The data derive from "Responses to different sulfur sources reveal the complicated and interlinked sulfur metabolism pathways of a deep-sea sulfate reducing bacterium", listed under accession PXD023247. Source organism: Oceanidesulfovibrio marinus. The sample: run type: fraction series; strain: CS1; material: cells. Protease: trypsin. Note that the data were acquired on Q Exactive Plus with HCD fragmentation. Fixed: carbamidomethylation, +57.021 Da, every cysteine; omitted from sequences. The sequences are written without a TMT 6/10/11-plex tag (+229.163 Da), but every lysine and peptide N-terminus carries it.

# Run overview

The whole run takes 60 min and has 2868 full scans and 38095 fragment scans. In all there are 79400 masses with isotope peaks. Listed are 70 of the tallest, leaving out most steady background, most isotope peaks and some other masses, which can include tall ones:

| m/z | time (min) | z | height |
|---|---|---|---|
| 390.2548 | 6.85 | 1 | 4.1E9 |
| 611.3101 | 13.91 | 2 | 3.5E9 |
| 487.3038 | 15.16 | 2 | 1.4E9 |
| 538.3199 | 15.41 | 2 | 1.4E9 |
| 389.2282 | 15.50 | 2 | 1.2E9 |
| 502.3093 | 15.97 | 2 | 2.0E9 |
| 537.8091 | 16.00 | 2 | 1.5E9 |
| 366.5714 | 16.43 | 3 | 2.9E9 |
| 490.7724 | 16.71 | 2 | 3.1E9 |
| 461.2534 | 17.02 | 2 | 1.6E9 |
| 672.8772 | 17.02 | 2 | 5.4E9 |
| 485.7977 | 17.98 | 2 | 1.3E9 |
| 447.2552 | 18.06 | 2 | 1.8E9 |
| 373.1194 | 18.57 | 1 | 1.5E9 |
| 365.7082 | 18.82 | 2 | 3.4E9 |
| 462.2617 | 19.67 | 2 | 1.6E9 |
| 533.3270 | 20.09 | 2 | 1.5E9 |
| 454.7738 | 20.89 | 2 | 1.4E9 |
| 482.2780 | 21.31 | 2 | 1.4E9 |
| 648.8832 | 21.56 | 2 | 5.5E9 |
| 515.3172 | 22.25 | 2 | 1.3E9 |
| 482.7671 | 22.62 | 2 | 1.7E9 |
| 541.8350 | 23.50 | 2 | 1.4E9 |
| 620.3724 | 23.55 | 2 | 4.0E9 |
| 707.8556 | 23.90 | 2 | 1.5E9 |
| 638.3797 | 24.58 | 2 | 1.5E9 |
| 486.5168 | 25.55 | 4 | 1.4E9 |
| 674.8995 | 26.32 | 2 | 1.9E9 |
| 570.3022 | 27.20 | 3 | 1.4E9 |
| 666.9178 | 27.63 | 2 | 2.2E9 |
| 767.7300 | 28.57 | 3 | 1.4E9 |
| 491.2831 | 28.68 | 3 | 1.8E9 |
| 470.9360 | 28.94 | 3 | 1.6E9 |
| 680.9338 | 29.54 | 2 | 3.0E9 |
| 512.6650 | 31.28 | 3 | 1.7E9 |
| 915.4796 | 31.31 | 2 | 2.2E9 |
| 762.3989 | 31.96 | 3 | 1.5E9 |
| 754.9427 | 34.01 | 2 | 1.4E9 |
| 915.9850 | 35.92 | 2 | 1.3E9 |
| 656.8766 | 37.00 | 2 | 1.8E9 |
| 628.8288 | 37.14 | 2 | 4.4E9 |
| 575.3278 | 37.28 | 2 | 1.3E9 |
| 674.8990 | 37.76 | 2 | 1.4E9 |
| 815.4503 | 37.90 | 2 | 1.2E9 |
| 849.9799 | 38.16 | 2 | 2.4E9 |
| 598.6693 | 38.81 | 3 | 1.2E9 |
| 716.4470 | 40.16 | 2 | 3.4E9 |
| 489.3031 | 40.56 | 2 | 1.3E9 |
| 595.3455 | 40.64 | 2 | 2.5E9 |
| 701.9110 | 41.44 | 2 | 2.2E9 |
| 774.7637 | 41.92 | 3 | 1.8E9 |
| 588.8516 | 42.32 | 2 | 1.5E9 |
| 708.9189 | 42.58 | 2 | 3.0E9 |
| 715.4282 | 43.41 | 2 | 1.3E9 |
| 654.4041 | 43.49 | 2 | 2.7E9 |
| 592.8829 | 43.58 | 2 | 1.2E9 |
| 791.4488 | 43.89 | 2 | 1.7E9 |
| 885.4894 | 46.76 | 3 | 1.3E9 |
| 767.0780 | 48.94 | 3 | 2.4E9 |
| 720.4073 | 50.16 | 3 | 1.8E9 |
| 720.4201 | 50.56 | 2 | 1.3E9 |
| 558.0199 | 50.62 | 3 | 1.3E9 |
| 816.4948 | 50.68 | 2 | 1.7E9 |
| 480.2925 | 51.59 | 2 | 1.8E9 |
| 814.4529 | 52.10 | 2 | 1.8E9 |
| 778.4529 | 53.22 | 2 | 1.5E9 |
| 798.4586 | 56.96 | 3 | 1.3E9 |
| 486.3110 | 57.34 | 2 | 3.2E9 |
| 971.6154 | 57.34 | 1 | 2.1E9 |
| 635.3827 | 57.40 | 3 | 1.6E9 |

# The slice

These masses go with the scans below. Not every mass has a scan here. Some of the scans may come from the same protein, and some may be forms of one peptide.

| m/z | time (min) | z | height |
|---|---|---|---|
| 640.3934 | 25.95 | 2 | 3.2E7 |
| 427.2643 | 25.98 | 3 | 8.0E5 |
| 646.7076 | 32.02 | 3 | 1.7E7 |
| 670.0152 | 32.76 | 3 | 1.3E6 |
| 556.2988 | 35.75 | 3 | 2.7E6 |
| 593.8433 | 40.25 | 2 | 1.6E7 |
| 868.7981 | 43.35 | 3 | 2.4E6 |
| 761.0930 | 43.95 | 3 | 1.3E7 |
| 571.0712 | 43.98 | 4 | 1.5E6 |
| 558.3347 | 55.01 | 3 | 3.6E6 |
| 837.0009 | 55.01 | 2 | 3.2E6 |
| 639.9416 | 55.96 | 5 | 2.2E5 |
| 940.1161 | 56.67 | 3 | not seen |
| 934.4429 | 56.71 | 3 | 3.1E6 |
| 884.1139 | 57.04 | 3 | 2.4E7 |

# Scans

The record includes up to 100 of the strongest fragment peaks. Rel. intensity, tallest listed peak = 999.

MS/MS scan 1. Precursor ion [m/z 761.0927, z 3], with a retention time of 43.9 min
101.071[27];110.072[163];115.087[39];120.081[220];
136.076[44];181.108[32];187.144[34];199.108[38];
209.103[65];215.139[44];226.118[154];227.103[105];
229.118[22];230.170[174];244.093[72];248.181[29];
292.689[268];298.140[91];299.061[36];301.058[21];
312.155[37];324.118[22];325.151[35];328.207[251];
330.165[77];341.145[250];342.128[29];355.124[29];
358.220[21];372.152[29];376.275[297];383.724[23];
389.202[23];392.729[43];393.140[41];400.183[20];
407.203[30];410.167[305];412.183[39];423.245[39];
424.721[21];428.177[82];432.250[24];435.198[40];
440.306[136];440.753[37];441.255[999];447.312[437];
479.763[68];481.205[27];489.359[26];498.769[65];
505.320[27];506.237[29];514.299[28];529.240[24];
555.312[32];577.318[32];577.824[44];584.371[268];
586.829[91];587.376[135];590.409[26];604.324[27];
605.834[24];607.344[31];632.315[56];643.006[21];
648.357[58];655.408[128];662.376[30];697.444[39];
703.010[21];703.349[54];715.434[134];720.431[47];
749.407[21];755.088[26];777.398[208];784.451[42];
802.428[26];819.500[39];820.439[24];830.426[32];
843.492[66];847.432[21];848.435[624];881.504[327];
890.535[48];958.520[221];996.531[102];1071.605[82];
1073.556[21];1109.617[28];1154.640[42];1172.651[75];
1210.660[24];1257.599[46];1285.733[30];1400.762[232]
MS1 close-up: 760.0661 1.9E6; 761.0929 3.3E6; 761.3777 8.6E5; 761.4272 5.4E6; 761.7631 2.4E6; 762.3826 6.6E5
Best match: PLFQQDLTLDPEAHAK (confidence 99%)
From: Type I-E CRISPR-associated protein Cse1/CasA (casA, A0ABX6NCD6)
Labelled peaks: 101.07 is immonium Q, 110.07 is immonium H, 120.08 is immonium F, 181.11 is AH-CO internal, 187.14 is LT-CO internal, 199.11 is PE-CO internal, 209.10 is AH internal, 215.14 is LT internal, 227.10 is PE internal, 229.12 is DL internal, 230.17 is cleaved tag, 244.09 is QD internal, 292.69 is y3++, 298.14 is PEA internal, 312.16 is DLT-H2O internal, 324.12 is DPE-H2O internal, 328.21 is y4++, 330.17 is DLT internal, 342.13 is DPE internal, 372.15 is QQD internal, 376.28 is y1, 383.72 is y5-H2O++, 392.73 is y5++, 432.25 is y6-H2O++, 435.20 is PEAH internal, 440.31 is b2, 441.26 is y6++, 447.31 is y2, 498.77 is y7++, 506.24 is PEAHA internal, 555.31 is y8++, 584.37 is y3, 587.38 is b3, 605.83 is y9++, 655.41 is y4, 662.38 is y10++, 715.43 is b4, 755.09 is parent-H2O+++, 784.45 is y5, 843.49 is b5, 881.50 is y6, 958.52 is b6, 996.53 is y7, 1071.61 is b7, 1109.62 is y8, 1154.64 is b8-H2O, 1172.65 is b8, 1210.66 is y9, 1285.73 is b9, 1400.76 is b10

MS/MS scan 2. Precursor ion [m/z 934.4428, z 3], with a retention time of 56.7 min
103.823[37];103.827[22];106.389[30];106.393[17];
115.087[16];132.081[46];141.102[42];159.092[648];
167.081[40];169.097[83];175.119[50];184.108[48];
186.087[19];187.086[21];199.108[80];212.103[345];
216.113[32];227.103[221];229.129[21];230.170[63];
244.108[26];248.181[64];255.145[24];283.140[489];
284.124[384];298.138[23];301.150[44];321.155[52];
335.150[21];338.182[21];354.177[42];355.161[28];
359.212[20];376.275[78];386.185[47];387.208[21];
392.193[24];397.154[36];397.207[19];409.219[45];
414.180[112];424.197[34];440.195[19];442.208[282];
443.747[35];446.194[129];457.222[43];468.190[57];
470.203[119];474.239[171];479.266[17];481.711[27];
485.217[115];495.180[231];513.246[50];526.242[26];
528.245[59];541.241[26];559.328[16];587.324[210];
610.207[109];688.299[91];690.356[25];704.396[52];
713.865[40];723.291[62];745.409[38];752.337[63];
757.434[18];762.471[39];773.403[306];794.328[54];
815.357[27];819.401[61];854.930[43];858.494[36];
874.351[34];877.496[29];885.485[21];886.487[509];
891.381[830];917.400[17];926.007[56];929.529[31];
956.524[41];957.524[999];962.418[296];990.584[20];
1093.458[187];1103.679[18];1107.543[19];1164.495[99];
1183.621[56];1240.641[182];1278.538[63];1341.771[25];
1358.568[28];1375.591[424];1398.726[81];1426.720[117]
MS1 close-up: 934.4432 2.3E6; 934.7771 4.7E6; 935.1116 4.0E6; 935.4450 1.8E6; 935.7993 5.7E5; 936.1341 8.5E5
Best match: EDIWLAPEGWPNAMAPALDCCR (confidence 99%)
From: Glycosyltransferase family 4 protein (E8L03_17080, A0ABX6NJY3)
Labelled peaks: 141.10 is AP-CO internal, 159.09 is immonium W, 169.10 is AP internal, 175.12 is y1, 184.11 is PN-CO internal, 186.09 is NA internal, 199.11 is PE-CO internal, 212.10 is PN internal, 216.11 is GW-CO internal, 227.10 is PE internal, 230.17 is cleaved tag, 244.11 is GW internal, 283.14 is PNA internal, 284.12 is PEG internal, 298.14 is APE internal, 335.15 is y2, 355.16 is APEG internal, 359.21 is b1, 397.21 is PALD internal, 414.18 is PNAM internal, 446.19 is y7++, 470.20 is PEGW internal, 474.24 is b2, 481.71 is y8++, 485.22 is PNAMA internal, 495.18 is y3, 559.33 is a3, 587.32 is b3, 610.21 is y4, 688.30 is y12++, 723.29 is y5, 745.41 is a4, 773.40 is b4, 794.33 is y6, 858.49 is a5, 874.35 is y7-NH3, 886.49 is b5, 891.38 is y7, 929.53 is a6, 957.52 is b6, 962.42 is y8, 1093.46 is y9, 1164.50 is y10, 1183.62 is b8, 1240.64 is b9, 1278.54 is y11, 1358.57 is y12-NH3, 1375.59 is y12, 1398.73 is a10, 1426.72 is b10

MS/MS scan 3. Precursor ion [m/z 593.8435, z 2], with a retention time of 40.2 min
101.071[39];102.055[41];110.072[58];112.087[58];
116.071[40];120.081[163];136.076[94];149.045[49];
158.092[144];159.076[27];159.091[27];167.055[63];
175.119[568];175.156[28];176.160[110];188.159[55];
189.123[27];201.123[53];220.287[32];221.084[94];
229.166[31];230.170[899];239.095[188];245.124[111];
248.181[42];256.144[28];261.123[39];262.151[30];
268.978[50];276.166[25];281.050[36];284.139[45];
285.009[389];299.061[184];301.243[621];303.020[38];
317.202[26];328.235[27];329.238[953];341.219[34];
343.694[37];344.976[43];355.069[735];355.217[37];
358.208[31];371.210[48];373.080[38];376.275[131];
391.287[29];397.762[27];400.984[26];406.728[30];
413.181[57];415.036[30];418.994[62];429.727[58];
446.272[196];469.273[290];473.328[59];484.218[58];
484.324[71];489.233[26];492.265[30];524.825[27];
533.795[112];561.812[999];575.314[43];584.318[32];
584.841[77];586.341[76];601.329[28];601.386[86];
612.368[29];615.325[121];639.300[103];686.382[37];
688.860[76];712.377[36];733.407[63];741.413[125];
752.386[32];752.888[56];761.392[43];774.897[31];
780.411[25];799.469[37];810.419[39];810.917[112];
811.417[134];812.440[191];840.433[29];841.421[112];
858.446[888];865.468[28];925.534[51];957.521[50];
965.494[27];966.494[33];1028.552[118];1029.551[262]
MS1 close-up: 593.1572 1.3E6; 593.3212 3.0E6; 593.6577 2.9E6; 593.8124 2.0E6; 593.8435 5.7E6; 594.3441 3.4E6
Best match: VPWEALSR (confidence 99%)
From: Universal stress protein (DQK91_17835, A0A6P1ZDL4)
Labelled peaks: 102.06 is immonium E, 112.09 is immonium R-NH3, 158.09 is y1-NH3, 159.09 is immonium W, 175.12 is y1, 230.17 is cleaved tag, 245.12 is y2-NH3, 262.15 is y2, 301.24 is a1, 329.24 is b1, 358.21 is y3-NH3, 413.18 is PWE internal, 429.73 is y7++, 446.27 is y4, 484.22 is PWEA internal, 575.31 is y5, 584.84 is parent-H2O++, 612.37 is b3, 741.41 is b4, 761.39 is y6, 840.43 is y7-H2O, 841.42 is y7-NH3, 858.45 is y7, 925.53 is b6

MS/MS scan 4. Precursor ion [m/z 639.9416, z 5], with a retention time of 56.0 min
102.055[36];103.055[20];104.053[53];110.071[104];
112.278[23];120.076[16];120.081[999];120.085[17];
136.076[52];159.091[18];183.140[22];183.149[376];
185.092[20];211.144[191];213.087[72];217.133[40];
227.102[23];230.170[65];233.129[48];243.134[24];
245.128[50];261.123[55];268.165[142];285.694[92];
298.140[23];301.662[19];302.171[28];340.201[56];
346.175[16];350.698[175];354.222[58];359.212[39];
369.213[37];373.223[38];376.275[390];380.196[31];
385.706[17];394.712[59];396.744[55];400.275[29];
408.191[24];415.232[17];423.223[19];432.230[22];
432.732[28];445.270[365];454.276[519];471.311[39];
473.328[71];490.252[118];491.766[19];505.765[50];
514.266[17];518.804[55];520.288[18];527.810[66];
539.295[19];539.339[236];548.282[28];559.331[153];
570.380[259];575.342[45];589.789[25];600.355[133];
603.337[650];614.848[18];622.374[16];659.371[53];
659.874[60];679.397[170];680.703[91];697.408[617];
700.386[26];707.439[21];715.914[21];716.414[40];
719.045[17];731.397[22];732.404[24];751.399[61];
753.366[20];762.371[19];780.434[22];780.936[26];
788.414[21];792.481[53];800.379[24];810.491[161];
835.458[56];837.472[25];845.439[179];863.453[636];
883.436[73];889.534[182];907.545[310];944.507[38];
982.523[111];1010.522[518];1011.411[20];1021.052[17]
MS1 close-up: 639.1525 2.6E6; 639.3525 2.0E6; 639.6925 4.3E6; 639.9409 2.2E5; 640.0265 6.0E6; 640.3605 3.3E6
Best match: unassigned
Some peaks fit a peptide that may have been co-isolated: EMIPYFPLGTYK/3 at m/z 639.69, with 376.28 is y1, 490.25 is b2, 539.34 is y2, 603.34 is b3, 697.41 is y4, 700.39 is b4, 810.49 is y5, 863.45 is b5, 907.55 is y6, 1010.52 is b6

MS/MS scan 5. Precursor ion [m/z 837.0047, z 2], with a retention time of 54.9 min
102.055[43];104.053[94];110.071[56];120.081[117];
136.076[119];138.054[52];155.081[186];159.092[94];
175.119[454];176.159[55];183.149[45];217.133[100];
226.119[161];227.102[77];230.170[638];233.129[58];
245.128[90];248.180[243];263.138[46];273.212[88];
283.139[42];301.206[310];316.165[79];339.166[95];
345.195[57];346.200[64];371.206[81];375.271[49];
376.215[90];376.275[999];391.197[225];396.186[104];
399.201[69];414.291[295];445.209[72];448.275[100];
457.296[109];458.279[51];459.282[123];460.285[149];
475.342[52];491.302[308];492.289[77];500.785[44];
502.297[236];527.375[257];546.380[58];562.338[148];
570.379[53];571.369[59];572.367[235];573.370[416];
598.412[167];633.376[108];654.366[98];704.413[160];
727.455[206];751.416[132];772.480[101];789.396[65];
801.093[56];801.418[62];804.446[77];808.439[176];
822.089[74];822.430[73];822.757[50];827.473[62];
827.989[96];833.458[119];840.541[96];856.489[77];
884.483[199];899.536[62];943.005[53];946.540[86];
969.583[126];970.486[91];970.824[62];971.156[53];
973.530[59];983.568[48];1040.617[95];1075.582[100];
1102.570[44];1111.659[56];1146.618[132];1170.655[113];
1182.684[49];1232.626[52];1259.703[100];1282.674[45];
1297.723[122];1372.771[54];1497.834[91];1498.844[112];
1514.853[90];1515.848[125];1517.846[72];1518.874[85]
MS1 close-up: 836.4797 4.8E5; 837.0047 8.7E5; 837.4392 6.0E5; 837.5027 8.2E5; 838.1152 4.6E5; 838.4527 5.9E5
Best match: ALLAELEAAADK (confidence 90%)
From: MarR family transcriptional regulator (E8L03_18515, A0ABX6NJE0)
Labelled peaks: 102.06 is immonium E, 230.17 is cleaved tag, 273.21 is a1, 301.21 is b1, 376.28 is y1, 414.29 is b2, 491.30 is y2, 527.38 is b3, 562.34 is y3, 598.41 is b4, 633.38 is y4, 704.41 is y5, 727.46 is b5, 827.99 is parent-H2O++, 833.46 is y6, 840.54 is b6, 946.54 is y7, 969.58 is b7, 1040.62 is b8, 1075.58 is y8, 1111.66 is b9, 1146.62 is y9, 1182.68 is b10, 1259.70 is y10, 1297.72 is b11

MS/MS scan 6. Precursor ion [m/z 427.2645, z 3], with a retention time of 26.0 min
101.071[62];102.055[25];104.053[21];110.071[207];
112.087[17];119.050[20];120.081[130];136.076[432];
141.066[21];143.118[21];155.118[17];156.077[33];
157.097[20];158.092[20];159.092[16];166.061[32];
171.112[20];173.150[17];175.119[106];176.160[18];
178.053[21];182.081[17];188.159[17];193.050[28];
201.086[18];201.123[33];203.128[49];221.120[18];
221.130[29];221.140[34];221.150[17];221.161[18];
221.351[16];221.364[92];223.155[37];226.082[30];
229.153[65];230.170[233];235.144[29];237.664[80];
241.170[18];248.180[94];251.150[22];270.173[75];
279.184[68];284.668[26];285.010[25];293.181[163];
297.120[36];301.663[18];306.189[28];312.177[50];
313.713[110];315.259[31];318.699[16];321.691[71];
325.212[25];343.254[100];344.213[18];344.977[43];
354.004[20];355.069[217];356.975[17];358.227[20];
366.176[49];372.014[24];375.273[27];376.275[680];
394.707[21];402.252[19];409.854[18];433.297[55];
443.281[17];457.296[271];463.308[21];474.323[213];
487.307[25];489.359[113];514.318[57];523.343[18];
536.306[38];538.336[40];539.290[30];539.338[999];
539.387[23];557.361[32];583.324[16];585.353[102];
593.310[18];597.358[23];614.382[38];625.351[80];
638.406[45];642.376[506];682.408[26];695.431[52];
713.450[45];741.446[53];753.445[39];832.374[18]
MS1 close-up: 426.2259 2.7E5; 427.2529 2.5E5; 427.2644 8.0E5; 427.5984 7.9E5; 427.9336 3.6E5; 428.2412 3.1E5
Best match: LNQGVYK (confidence 99%)
From: Type I-E CRISPR-associated protein Cse1/CasA (casA, A0ABX6NCD6)
Labelled peaks: 101.07 is immonium Q, 136.08 is immonium Y, 157.10 is GV internal, 230.17 is cleaved tag, 270.17 is y2++, 315.26 is a1, 343.25 is b1, 376.28 is y1, 457.30 is b2, 539.34 is y2, 557.36 is a3, 585.35 is b3, 614.38 is a4, 625.35 is b4-NH3, 638.41 is y3, 642.38 is b4, 695.43 is y4, 713.45 is a5, 741.45 is b5

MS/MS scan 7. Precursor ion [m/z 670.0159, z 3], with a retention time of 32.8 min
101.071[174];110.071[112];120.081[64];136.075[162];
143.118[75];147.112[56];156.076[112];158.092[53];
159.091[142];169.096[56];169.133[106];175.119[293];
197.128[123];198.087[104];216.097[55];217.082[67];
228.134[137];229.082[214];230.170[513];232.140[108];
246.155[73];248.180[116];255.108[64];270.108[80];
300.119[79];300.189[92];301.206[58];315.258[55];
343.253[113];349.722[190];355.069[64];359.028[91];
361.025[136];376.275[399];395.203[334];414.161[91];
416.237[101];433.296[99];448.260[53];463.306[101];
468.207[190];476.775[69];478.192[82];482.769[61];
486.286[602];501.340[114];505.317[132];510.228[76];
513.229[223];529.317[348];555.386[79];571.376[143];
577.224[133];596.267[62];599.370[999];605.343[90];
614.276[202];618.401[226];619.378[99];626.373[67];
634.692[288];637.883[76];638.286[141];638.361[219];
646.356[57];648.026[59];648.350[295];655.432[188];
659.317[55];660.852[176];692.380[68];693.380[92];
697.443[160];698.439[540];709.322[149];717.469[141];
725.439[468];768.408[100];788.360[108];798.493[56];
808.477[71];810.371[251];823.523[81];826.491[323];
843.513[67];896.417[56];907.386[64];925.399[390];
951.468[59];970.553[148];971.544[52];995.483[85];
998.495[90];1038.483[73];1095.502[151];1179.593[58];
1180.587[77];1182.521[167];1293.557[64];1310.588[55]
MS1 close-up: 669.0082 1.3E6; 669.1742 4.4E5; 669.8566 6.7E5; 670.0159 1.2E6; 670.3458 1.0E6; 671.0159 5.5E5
Best match: AGQIVQSGIDTAQDYGR (confidence 99%)
From: Glycosyltransferase family 4 protein (E8L03_17080, A0ABX6NJY3)
Labelled peaks: 101.07 is immonium Q, 136.08 is immonium Y, 158.09 is y1-NH3, 175.12 is y1, 230.17 is cleaved tag, 232.14 is y2, 301.21 is b1, 395.20 is y3, 478.19 is AQDY internal, 486.29 is b3, 510.23 is y4, 571.38 is a4, 599.37 is b4, 638.29 is y5, 698.44 is b5, 709.32 is y6, 808.48 is b6-H2O, 810.37 is y7, 826.49 is b6, 907.39 is y8-H2O, 925.40 is y8, 970.55 is b8, 1038.48 is y9, 1095.50 is y10, 1293.56 is y12-NH3, 1310.59 is y12

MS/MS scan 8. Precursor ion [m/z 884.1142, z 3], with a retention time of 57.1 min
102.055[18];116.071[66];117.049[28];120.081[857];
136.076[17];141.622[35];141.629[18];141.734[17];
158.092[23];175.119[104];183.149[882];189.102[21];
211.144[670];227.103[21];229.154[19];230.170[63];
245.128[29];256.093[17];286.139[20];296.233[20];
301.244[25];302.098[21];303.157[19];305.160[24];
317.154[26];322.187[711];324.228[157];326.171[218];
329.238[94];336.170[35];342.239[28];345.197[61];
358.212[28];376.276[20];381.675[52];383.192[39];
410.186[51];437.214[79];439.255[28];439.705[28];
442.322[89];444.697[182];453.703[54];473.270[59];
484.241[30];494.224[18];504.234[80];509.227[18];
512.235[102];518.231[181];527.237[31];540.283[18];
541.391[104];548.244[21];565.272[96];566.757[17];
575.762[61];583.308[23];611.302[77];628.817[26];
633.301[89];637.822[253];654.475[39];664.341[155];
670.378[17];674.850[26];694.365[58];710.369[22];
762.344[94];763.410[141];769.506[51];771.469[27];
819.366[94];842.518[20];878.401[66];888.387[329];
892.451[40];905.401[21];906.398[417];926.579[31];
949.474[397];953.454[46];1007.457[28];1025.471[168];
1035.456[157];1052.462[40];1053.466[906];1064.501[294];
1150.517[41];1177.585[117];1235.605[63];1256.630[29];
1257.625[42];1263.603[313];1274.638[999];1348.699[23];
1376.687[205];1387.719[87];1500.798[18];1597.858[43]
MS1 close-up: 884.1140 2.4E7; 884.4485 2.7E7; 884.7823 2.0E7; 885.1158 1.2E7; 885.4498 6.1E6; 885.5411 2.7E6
Best match: GWCEGSFPILPLDGEVVQDFR (confidence 99%)
From: Type I-E CRISPR-associated protein Cse1/CasA (casA, A0ABX6NCD6)
Labelled peaks: 102.06 is immonium E, 120.08 is immonium F, 158.09 is y1-NH3, 175.12 is y1, 183.15 is PI-CO internal, 211.14 is PI internal, 230.17 is cleaved tag, 245.13 is FP internal, 286.14 is LDG internal, 302.10 is DGE internal, 305.16 is y2-NH3, 322.19 is y2, 324.23 is PIL internal, 326.17 is PLD internal, 358.21 is FPI internal, 383.19 is PLDG internal, 437.21 is y3, 439.26 is LPLD internal, 473.27 is b2, 512.24 is PLDGE internal, 548.24 is y4-NH3, 565.27 is y4, 611.30 is PLDGEV internal, 628.82 is y11-H2O++, 633.30 is b3, 637.82 is y11++, 664.34 is y5, 694.37 is y12++, 762.34 is b4, 763.41 is y6, 819.37 is b5, 878.40 is a6, 888.39 is b6-H2O, 892.45 is y7, 906.40 is b6, 949.47 is y8, 1025.47 is a7, 1035.46 is b7-H2O, 1053.47 is b7, 1064.50 is y9, 1150.52 is b8, 1177.59 is y10, 1235.61 is a9, 1256.63 is y11-H2O, 1257.63 is y11-H2O isotope, 1263.60 is b9, 1274.64 is y11, 1348.70 is a10, 1376.69 is b10, 1387.72 is y12, 1500.80 is y13, 1597.86 is y14

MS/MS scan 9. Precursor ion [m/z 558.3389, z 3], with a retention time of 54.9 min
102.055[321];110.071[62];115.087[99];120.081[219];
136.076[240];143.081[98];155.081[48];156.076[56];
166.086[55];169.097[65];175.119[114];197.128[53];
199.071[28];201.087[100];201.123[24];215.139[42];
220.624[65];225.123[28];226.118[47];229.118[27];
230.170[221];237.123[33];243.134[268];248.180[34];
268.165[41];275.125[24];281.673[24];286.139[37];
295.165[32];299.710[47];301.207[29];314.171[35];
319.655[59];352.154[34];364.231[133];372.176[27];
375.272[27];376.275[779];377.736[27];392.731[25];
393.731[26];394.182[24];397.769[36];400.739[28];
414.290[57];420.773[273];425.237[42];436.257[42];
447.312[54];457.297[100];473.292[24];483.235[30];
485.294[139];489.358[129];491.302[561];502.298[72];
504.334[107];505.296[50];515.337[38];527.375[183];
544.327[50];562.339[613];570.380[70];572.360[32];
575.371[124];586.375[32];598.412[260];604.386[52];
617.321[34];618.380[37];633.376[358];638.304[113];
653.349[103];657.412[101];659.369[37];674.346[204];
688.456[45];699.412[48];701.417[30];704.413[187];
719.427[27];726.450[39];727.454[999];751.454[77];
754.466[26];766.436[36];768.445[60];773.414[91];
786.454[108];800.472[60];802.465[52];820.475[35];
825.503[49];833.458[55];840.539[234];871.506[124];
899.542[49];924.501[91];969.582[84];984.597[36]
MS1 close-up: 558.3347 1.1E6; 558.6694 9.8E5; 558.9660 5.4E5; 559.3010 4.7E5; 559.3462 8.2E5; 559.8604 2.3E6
The same neutral mass as scan 5, in a different charge state and at about the same time. Recurring here: scan 5's b6, b7, y1, y2, y3, y4, y5 and y6.
Best match: ALLAELEAAADK (confidence 90%)
From: MarR family transcriptional regulator (E8L03_18515, A0ABX6NJE0)
Labelled peaks: 102.06 is immonium E, 115.09 is AA-CO internal, 143.08 is AA internal, 201.09 is AE internal, 215.14 is EL-CO internal, 225.12 is EL-H2O internal, 230.17 is cleaved tag, 243.13 is EL internal, 281.67 is y3++, 301.21 is b1, 314.17 is LAE internal, 372.18 is ELE internal, 376.28 is y1, 414.29 is b2, 473.29 is y2-H2O, 491.30 is y2, 527.38 is b3, 544.33 is y3-H2O, 562.34 is y3, 598.41 is b4, 633.38 is y4, 704.41 is y5, 727.45 is b5, 833.46 is y6, 840.54 is b6, 969.58 is b7

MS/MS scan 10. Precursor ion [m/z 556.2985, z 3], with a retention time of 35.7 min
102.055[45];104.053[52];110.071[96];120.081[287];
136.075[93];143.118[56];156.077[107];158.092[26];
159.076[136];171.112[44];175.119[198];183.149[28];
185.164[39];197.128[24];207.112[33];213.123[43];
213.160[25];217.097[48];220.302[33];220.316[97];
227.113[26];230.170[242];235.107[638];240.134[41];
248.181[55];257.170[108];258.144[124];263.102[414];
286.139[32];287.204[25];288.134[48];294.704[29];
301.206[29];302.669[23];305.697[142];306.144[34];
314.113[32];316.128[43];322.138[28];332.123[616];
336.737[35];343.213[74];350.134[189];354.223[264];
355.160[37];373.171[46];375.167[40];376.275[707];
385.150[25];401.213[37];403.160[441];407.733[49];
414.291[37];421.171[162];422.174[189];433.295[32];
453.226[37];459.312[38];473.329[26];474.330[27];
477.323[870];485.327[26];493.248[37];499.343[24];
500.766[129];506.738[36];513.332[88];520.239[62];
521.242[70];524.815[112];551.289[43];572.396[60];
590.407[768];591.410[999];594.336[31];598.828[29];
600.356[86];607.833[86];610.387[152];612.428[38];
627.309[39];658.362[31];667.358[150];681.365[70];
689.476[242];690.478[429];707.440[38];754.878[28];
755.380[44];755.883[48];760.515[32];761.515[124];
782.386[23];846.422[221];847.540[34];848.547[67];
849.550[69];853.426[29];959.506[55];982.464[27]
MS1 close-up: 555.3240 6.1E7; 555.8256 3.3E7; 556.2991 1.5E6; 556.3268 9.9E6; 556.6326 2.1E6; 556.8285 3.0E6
Best match: ALRDEADTLFMR (confidence 90%)
From: Type I-E CRISPR-associated protein Cse1/CasA (casA, A0ABX6NCD6)
Labelled peaks: 102.06 is immonium E, 104.05 is immonium M, 120.08 is immonium F, 158.09 is y1-NH3, 175.12 is y1, 230.17 is cleaved tag, 301.21 is b1, 343.21 is b4++, 407.73 is b5++, 414.29 is b2, 453.23 is y3, 500.77 is b7++, 551.29 is b8++, 598.83 is b9-H2O++, 607.83 is b9++, 667.36 is y5, 681.37 is b10++, 782.39 is y6, 853.43 is y7, 982.46 is y8
Probably mixed in: ALADMDLPPHK/3 at m/z 555.99, with 376.28 is y1, 485.33 is b3, 513.33 is y2, 600.36 is b4, 610.39 is y3, 707.44 is y4, 846.42 is b6, 959.51 is b7

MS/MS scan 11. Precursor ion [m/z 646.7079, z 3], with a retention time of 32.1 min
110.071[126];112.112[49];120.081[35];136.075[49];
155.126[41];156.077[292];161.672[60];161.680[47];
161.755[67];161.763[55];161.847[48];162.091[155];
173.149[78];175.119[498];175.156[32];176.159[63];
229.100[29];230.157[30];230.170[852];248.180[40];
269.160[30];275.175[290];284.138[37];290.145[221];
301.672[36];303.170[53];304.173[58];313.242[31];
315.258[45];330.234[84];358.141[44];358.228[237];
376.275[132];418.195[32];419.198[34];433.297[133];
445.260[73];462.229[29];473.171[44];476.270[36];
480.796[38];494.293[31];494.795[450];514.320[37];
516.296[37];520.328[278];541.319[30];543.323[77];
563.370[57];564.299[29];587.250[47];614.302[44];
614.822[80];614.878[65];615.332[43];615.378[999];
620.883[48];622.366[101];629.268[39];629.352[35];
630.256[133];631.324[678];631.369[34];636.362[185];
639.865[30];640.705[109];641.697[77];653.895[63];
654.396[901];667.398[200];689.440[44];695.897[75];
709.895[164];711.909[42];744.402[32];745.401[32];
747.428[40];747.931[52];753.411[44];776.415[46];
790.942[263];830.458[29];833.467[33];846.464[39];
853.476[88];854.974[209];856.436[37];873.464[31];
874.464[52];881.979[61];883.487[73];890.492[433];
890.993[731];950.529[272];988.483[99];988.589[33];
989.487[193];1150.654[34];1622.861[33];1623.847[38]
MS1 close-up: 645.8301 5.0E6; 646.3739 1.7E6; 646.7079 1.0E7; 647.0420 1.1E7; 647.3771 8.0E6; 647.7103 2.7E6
Best match: QSADKPWFSGK (confidence 99%)
From: Type I-E CRISPR-associated protein Cse1/CasA (casA, A0ABX6NCD6)
Labelled peaks: 120.08 is immonium F, 230.17 is cleaved tag, 330.23 is a1, 358.23 is b1, 376.28 is y1, 433.30 is y2, 445.26 is b2, 494.80 is b5++, 516.30 is b3, 520.33 is y3, 543.32 is b6++, 614.30 is b4-NH3, 631.32 is b4, 636.36 is b7++, 640.71 is parent-H2O+++, 654.40 is y7++, 667.40 is y4, 709.90 is b8++, 711.91 is y8++, 744.40 is b9-H2O++, 747.43 is y9++, 747.93 is y9++ isotope, 753.41 is b9++, 790.94 is y10++, 853.48 is y5, 950.53 is y6, 988.59 is b5

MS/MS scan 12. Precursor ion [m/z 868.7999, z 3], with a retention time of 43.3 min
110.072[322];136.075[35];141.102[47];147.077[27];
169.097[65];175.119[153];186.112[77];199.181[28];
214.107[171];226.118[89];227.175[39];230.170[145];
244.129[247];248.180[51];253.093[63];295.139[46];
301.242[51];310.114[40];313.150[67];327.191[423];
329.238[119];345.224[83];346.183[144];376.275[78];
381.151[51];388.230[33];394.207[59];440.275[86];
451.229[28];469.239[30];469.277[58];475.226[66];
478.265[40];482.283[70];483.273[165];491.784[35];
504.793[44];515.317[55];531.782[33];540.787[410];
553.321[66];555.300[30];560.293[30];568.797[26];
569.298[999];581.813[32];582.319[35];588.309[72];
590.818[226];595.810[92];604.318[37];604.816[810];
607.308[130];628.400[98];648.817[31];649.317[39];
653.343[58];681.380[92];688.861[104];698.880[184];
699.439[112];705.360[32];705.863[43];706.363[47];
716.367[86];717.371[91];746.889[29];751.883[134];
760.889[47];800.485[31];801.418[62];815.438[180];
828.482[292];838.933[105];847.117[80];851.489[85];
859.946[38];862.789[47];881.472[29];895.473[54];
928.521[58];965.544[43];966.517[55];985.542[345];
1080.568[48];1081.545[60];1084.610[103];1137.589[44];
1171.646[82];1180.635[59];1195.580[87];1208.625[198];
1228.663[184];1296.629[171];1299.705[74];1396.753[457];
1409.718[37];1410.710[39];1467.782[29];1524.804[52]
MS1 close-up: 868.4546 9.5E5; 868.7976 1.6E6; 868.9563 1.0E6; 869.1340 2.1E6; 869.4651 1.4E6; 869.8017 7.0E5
Best match: VWIAEHDGAPAGSVGIVQLEGNR (confidence 99%)
From: MarR family transcriptional regulator (E8L03_18515, A0ABX6NJE0)
Labelled peaks: 110.07 is immonium H, 141.10 is AP-CO internal, 169.10 is AP internal, 175.12 is y1, 226.12 is GAP internal, 230.17 is cleaved tag, 244.13 is GSV internal, 253.09 is HD internal, 301.24 is a1, 310.11 is HDG internal, 313.15 is PAGS internal, 329.24 is b1, 346.18 is y3, 381.15 is HDGA internal, 451.23 is IAEH internal, 469.24 is PAGSVG internal, 475.23 is y4, 483.27 is b6++, 515.32 is b2, 531.78 is b7-H2O++, 540.79 is b7++, 560.29 is b8-H2O++, 569.30 is b8++, 588.31 is y5, 595.81 is b9-H2O++, 604.82 is b9++, 628.40 is b3, 653.34 is b10++, 688.86 is b11++, 698.88 is y14++, 699.44 is b4, 716.37 is y6, 717.37 is b12++, 751.88 is b13-H2O++, 760.89 is b13++, 800.49 is a5, 801.42 is b14-H2O++, 815.44 is y7, 828.48 is b5, 838.93 is b15++, 862.79 is parent-H2O+++, 895.47 is b16++, 928.52 is y8, 965.54 is b6, 985.54 is y9, 1080.57 is b7, 1084.61 is y10, 1137.59 is b8, 1171.65 is y11, 1180.64 is a9, 1208.63 is b9, 1228.66 is y12, 1299.71 is y13, 1396.75 is y14, 1467.78 is y15, 1524.80 is y16

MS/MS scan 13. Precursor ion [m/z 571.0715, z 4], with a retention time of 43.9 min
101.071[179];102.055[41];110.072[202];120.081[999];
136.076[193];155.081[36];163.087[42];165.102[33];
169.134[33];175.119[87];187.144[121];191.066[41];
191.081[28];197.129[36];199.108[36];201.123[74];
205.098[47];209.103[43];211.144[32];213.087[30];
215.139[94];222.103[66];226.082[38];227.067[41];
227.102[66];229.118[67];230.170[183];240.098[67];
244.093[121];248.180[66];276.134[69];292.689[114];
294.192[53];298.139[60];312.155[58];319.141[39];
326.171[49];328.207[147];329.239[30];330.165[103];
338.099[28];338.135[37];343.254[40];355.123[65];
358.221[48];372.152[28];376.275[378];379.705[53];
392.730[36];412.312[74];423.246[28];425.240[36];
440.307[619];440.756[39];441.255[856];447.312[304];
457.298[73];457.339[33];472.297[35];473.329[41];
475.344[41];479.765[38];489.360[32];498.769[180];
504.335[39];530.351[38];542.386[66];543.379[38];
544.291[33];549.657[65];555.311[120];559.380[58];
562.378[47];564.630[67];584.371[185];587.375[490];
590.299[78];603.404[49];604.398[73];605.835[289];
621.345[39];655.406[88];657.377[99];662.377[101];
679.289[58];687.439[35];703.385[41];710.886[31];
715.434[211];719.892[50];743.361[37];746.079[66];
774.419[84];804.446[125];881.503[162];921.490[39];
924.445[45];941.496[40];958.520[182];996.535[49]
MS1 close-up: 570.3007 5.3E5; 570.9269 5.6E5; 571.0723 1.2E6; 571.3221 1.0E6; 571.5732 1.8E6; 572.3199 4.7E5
The same neutral mass as scan 1, at another charge and at about the same time. Recurring here: that scan's y5++, y6, y6++, y7, y7++, y8++, y9++ and y10++.
Best match: PLFQQDLTLDPEAHAK (confidence 99%)
From: Type I-E CRISPR-associated protein Cse1/CasA (casA, A0ABX6NCD6)
Labelled peaks: 101.07 is immonium Q, 102.06 is immonium E, 110.07 is immonium H, 120.08 is immonium F, 187.14 is LT-CO internal, 197.13 is LT-H2O internal, 199.11 is PE-CO internal, 201.12 is DL-CO internal, 209.10 is AH internal, 213.09 is DP internal, 215.14 is LT internal, 227.10 is PE internal, 229.12 is DL internal, 230.17 is cleaved tag, 244.09 is QD internal, 276.13 is FQ internal, 292.69 is y3++, 298.14 is PEA internal, 312.16 is DLT-H2O internal, 326.17 is LDP internal, 328.21 is y4++, 330.17 is DLT internal, 372.15 is QQD internal, 376.28 is y1, 392.73 is y5++, 412.31 is a2, 440.31 is b2, 441.26 is y6++, 447.31 is y2, 498.77 is y7++, 555.31 is y8++, 559.38 is a3, 584.37 is y3, 587.38 is b3, 605.84 is y9++, 655.41 is y4, 662.38 is y10++, 687.44 is a4, 710.89 is y11-H2O++, 715.43 is b4, 719.89 is y11++, 881.50 is y6, 921.49 is y14++, 941.50 is b6-NH3, 958.52 is b6, 996.54 is y7

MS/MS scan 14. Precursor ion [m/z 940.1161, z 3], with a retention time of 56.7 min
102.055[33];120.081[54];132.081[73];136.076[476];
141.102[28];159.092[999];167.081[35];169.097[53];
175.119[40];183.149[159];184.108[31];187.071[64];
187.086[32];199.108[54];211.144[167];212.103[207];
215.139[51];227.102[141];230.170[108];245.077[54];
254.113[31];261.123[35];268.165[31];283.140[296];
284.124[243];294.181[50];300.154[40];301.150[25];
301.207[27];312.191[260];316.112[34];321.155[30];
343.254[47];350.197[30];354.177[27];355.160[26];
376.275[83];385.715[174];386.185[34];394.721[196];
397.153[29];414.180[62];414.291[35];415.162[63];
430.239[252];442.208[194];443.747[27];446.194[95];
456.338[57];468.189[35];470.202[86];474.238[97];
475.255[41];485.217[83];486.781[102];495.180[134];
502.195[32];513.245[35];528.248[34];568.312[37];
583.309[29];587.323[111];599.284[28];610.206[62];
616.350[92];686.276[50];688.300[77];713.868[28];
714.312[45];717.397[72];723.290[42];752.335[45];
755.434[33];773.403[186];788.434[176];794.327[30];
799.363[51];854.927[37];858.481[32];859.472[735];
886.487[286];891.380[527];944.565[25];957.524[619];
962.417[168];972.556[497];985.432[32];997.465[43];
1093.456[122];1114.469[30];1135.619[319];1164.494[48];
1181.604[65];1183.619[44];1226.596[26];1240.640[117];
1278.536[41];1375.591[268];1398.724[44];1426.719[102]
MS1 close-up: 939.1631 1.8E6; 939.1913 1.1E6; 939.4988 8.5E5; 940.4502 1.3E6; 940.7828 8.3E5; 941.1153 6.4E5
Best match: EDIWLAPEGW(+15.99)PNAMAPALDCCR selected as M+1 (confidence 90%)
From: Glycosyltransferase family 4 protein (E8L03_17080, A0ABX6NJY3)
Labelled peaks: 102.06 is immonium E, 159.09 is immonium W, 175.12 is y1, 230.17 is cleaved tag, 283.14 is PNA internal, 284.12 is PEG internal, 300.15 is ALD internal, 355.16 is APEG internal, 414.18 is W(+15.99)PN internal, 446.19 is y7++, 474.24 is b2, 485.22 is W(+15.99)PNA internal, 495.18 is y3, 587.32 is b3, 610.21 is y4, 688.30 is y12++, 723.29 is y5, 773.40 is b4, 794.33 is y6, 886.49 is b5, 891.38 is y7, 957.52 is b6, 962.42 is y8, 1093.46 is y9, 1164.49 is y10, 1183.62 is b8, 1240.64 is b9, 1278.54 is y11, 1375.59 is y12

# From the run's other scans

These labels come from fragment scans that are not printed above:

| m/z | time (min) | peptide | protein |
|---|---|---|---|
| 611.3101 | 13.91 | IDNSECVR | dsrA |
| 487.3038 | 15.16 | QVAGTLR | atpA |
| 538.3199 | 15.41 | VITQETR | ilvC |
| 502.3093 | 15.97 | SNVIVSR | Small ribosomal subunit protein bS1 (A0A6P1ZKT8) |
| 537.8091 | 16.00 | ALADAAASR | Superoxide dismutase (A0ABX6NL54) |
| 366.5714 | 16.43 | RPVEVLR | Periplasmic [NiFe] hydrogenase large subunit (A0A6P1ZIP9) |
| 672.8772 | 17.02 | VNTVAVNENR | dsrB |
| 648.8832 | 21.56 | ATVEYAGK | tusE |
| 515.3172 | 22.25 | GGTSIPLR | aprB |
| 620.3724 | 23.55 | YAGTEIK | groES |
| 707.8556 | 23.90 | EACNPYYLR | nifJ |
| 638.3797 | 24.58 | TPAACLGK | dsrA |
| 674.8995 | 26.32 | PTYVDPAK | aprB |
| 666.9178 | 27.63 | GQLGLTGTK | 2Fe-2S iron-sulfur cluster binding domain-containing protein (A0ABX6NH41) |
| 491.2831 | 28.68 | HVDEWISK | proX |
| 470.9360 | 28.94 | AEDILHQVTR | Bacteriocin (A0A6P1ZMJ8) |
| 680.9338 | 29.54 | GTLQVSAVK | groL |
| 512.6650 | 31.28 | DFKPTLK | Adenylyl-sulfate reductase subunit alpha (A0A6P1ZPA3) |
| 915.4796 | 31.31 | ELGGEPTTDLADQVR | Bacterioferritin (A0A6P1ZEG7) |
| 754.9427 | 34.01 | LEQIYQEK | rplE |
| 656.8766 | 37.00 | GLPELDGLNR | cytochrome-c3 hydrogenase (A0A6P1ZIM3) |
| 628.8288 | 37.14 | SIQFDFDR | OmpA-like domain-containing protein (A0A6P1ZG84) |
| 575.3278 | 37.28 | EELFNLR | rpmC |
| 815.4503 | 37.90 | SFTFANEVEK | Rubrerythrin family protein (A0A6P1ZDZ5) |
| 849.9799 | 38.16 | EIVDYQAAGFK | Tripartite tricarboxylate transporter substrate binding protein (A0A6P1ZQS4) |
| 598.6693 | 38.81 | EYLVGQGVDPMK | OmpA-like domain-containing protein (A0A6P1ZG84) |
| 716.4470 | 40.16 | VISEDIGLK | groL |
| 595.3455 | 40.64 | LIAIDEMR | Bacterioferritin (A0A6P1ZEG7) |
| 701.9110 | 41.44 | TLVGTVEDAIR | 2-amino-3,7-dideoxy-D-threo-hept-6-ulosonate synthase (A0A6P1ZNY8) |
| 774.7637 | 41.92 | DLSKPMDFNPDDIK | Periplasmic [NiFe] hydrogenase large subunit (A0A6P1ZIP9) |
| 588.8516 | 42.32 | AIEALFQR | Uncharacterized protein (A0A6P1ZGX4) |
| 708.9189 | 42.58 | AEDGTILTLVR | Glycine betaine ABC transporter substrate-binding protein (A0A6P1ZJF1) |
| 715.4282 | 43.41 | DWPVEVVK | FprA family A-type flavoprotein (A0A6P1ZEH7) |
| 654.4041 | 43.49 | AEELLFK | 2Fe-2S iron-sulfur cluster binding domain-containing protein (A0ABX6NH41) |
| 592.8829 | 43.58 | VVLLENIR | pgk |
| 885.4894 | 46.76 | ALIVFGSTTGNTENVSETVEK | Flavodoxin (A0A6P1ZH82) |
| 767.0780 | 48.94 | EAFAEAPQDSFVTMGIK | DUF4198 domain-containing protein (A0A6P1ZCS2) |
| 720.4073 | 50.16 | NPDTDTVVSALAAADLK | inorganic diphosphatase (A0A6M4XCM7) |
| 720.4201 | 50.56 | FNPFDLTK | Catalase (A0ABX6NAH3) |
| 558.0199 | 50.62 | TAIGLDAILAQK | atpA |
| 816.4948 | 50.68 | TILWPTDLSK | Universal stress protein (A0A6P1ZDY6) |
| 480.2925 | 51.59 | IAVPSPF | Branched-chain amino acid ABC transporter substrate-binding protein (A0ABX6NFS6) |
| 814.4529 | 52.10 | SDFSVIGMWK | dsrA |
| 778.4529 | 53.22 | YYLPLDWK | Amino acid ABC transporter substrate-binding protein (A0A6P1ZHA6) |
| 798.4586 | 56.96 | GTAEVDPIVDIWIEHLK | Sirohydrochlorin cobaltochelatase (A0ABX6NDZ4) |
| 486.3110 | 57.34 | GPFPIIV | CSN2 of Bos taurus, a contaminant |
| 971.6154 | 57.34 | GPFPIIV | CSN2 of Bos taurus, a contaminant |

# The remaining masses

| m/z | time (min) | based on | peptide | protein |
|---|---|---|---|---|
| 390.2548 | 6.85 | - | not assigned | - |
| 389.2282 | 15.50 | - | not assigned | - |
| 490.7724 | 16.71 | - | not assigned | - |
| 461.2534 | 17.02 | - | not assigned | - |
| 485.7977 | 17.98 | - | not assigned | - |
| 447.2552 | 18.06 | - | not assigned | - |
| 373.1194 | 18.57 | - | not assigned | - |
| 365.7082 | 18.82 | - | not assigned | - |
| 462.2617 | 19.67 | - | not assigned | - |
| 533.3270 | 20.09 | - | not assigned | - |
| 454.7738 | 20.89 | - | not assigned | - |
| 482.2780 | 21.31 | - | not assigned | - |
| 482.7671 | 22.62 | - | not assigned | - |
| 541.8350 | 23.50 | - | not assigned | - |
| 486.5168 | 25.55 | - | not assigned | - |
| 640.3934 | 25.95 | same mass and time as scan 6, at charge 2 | LNQGVYK | casA |
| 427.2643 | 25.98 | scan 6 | LNQGVYK | casA |
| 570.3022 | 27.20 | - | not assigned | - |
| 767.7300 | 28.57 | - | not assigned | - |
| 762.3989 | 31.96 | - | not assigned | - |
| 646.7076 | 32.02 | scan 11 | QSADKPWFSGK | casA |
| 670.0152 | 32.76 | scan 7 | AGQIVQSGIDTAQDYGR | Glycosyltransferase family 4 protein (A0ABX6NJY3) |
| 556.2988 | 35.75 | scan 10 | ALRDEADTLFMR | casA |
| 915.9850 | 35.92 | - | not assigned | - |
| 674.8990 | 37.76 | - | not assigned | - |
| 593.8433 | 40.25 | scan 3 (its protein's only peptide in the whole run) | VPWEALSR | Universal stress protein (A0A6P1ZDL4) (rests on one peptide) |
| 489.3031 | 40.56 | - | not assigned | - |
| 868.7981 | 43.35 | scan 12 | VWIAEHDGAPAGSVGIVQLEGNR | MarR family transcriptional regulator (A0ABX6NJE0) |
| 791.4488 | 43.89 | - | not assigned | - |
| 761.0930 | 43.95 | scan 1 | PLFQQDLTLDPEAHAK | casA |
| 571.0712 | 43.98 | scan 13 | PLFQQDLTLDPEAHAK | casA |
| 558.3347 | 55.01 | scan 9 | ALLAELEAAADK | MarR family transcriptional regulator (A0ABX6NJE0) |
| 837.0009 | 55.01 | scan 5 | ALLAELEAAADK | MarR family transcriptional regulator (A0ABX6NJE0) |
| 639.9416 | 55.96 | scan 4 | not assigned | - |
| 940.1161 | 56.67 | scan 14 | EDIWLAPEGW(+15.99)PNAMAPALDCCR selected as M+1 | Glycosyltransferase family 4 protein (A0ABX6NJY3) |
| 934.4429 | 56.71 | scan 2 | EDIWLAPEGWPNAMAPALDCCR | Glycosyltransferase family 4 protein (A0ABX6NJY3) |
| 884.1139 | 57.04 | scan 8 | GWCEGSFPILPLDGEVVQDFR | casA |
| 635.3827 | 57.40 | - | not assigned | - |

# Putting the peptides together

- Scans 1, 6, 8, 10, 11 and 13: 5 peptides of Type I-E CRISPR-associated protein Cse1/CasA (casA, A0ABX6NCD6). These scans cover residues 100-115, 297-307, 366-386, 470-481 and 506-512 of its 525 residues.
- Scans 2, 7 and 14: 2 peptides of Glycosyltransferase family 4 protein (E8L03_17080, A0ABX6NJY3). These scans cover residues 68-89 and 313-329 of its 352 residues.
- Scans 5, 9 and 12: 2 peptides of MarR family transcriptional regulator (E8L03_18515, A0ABX6NJE0). These scans cover residues 107-118 and 214-236 of its 343 residues.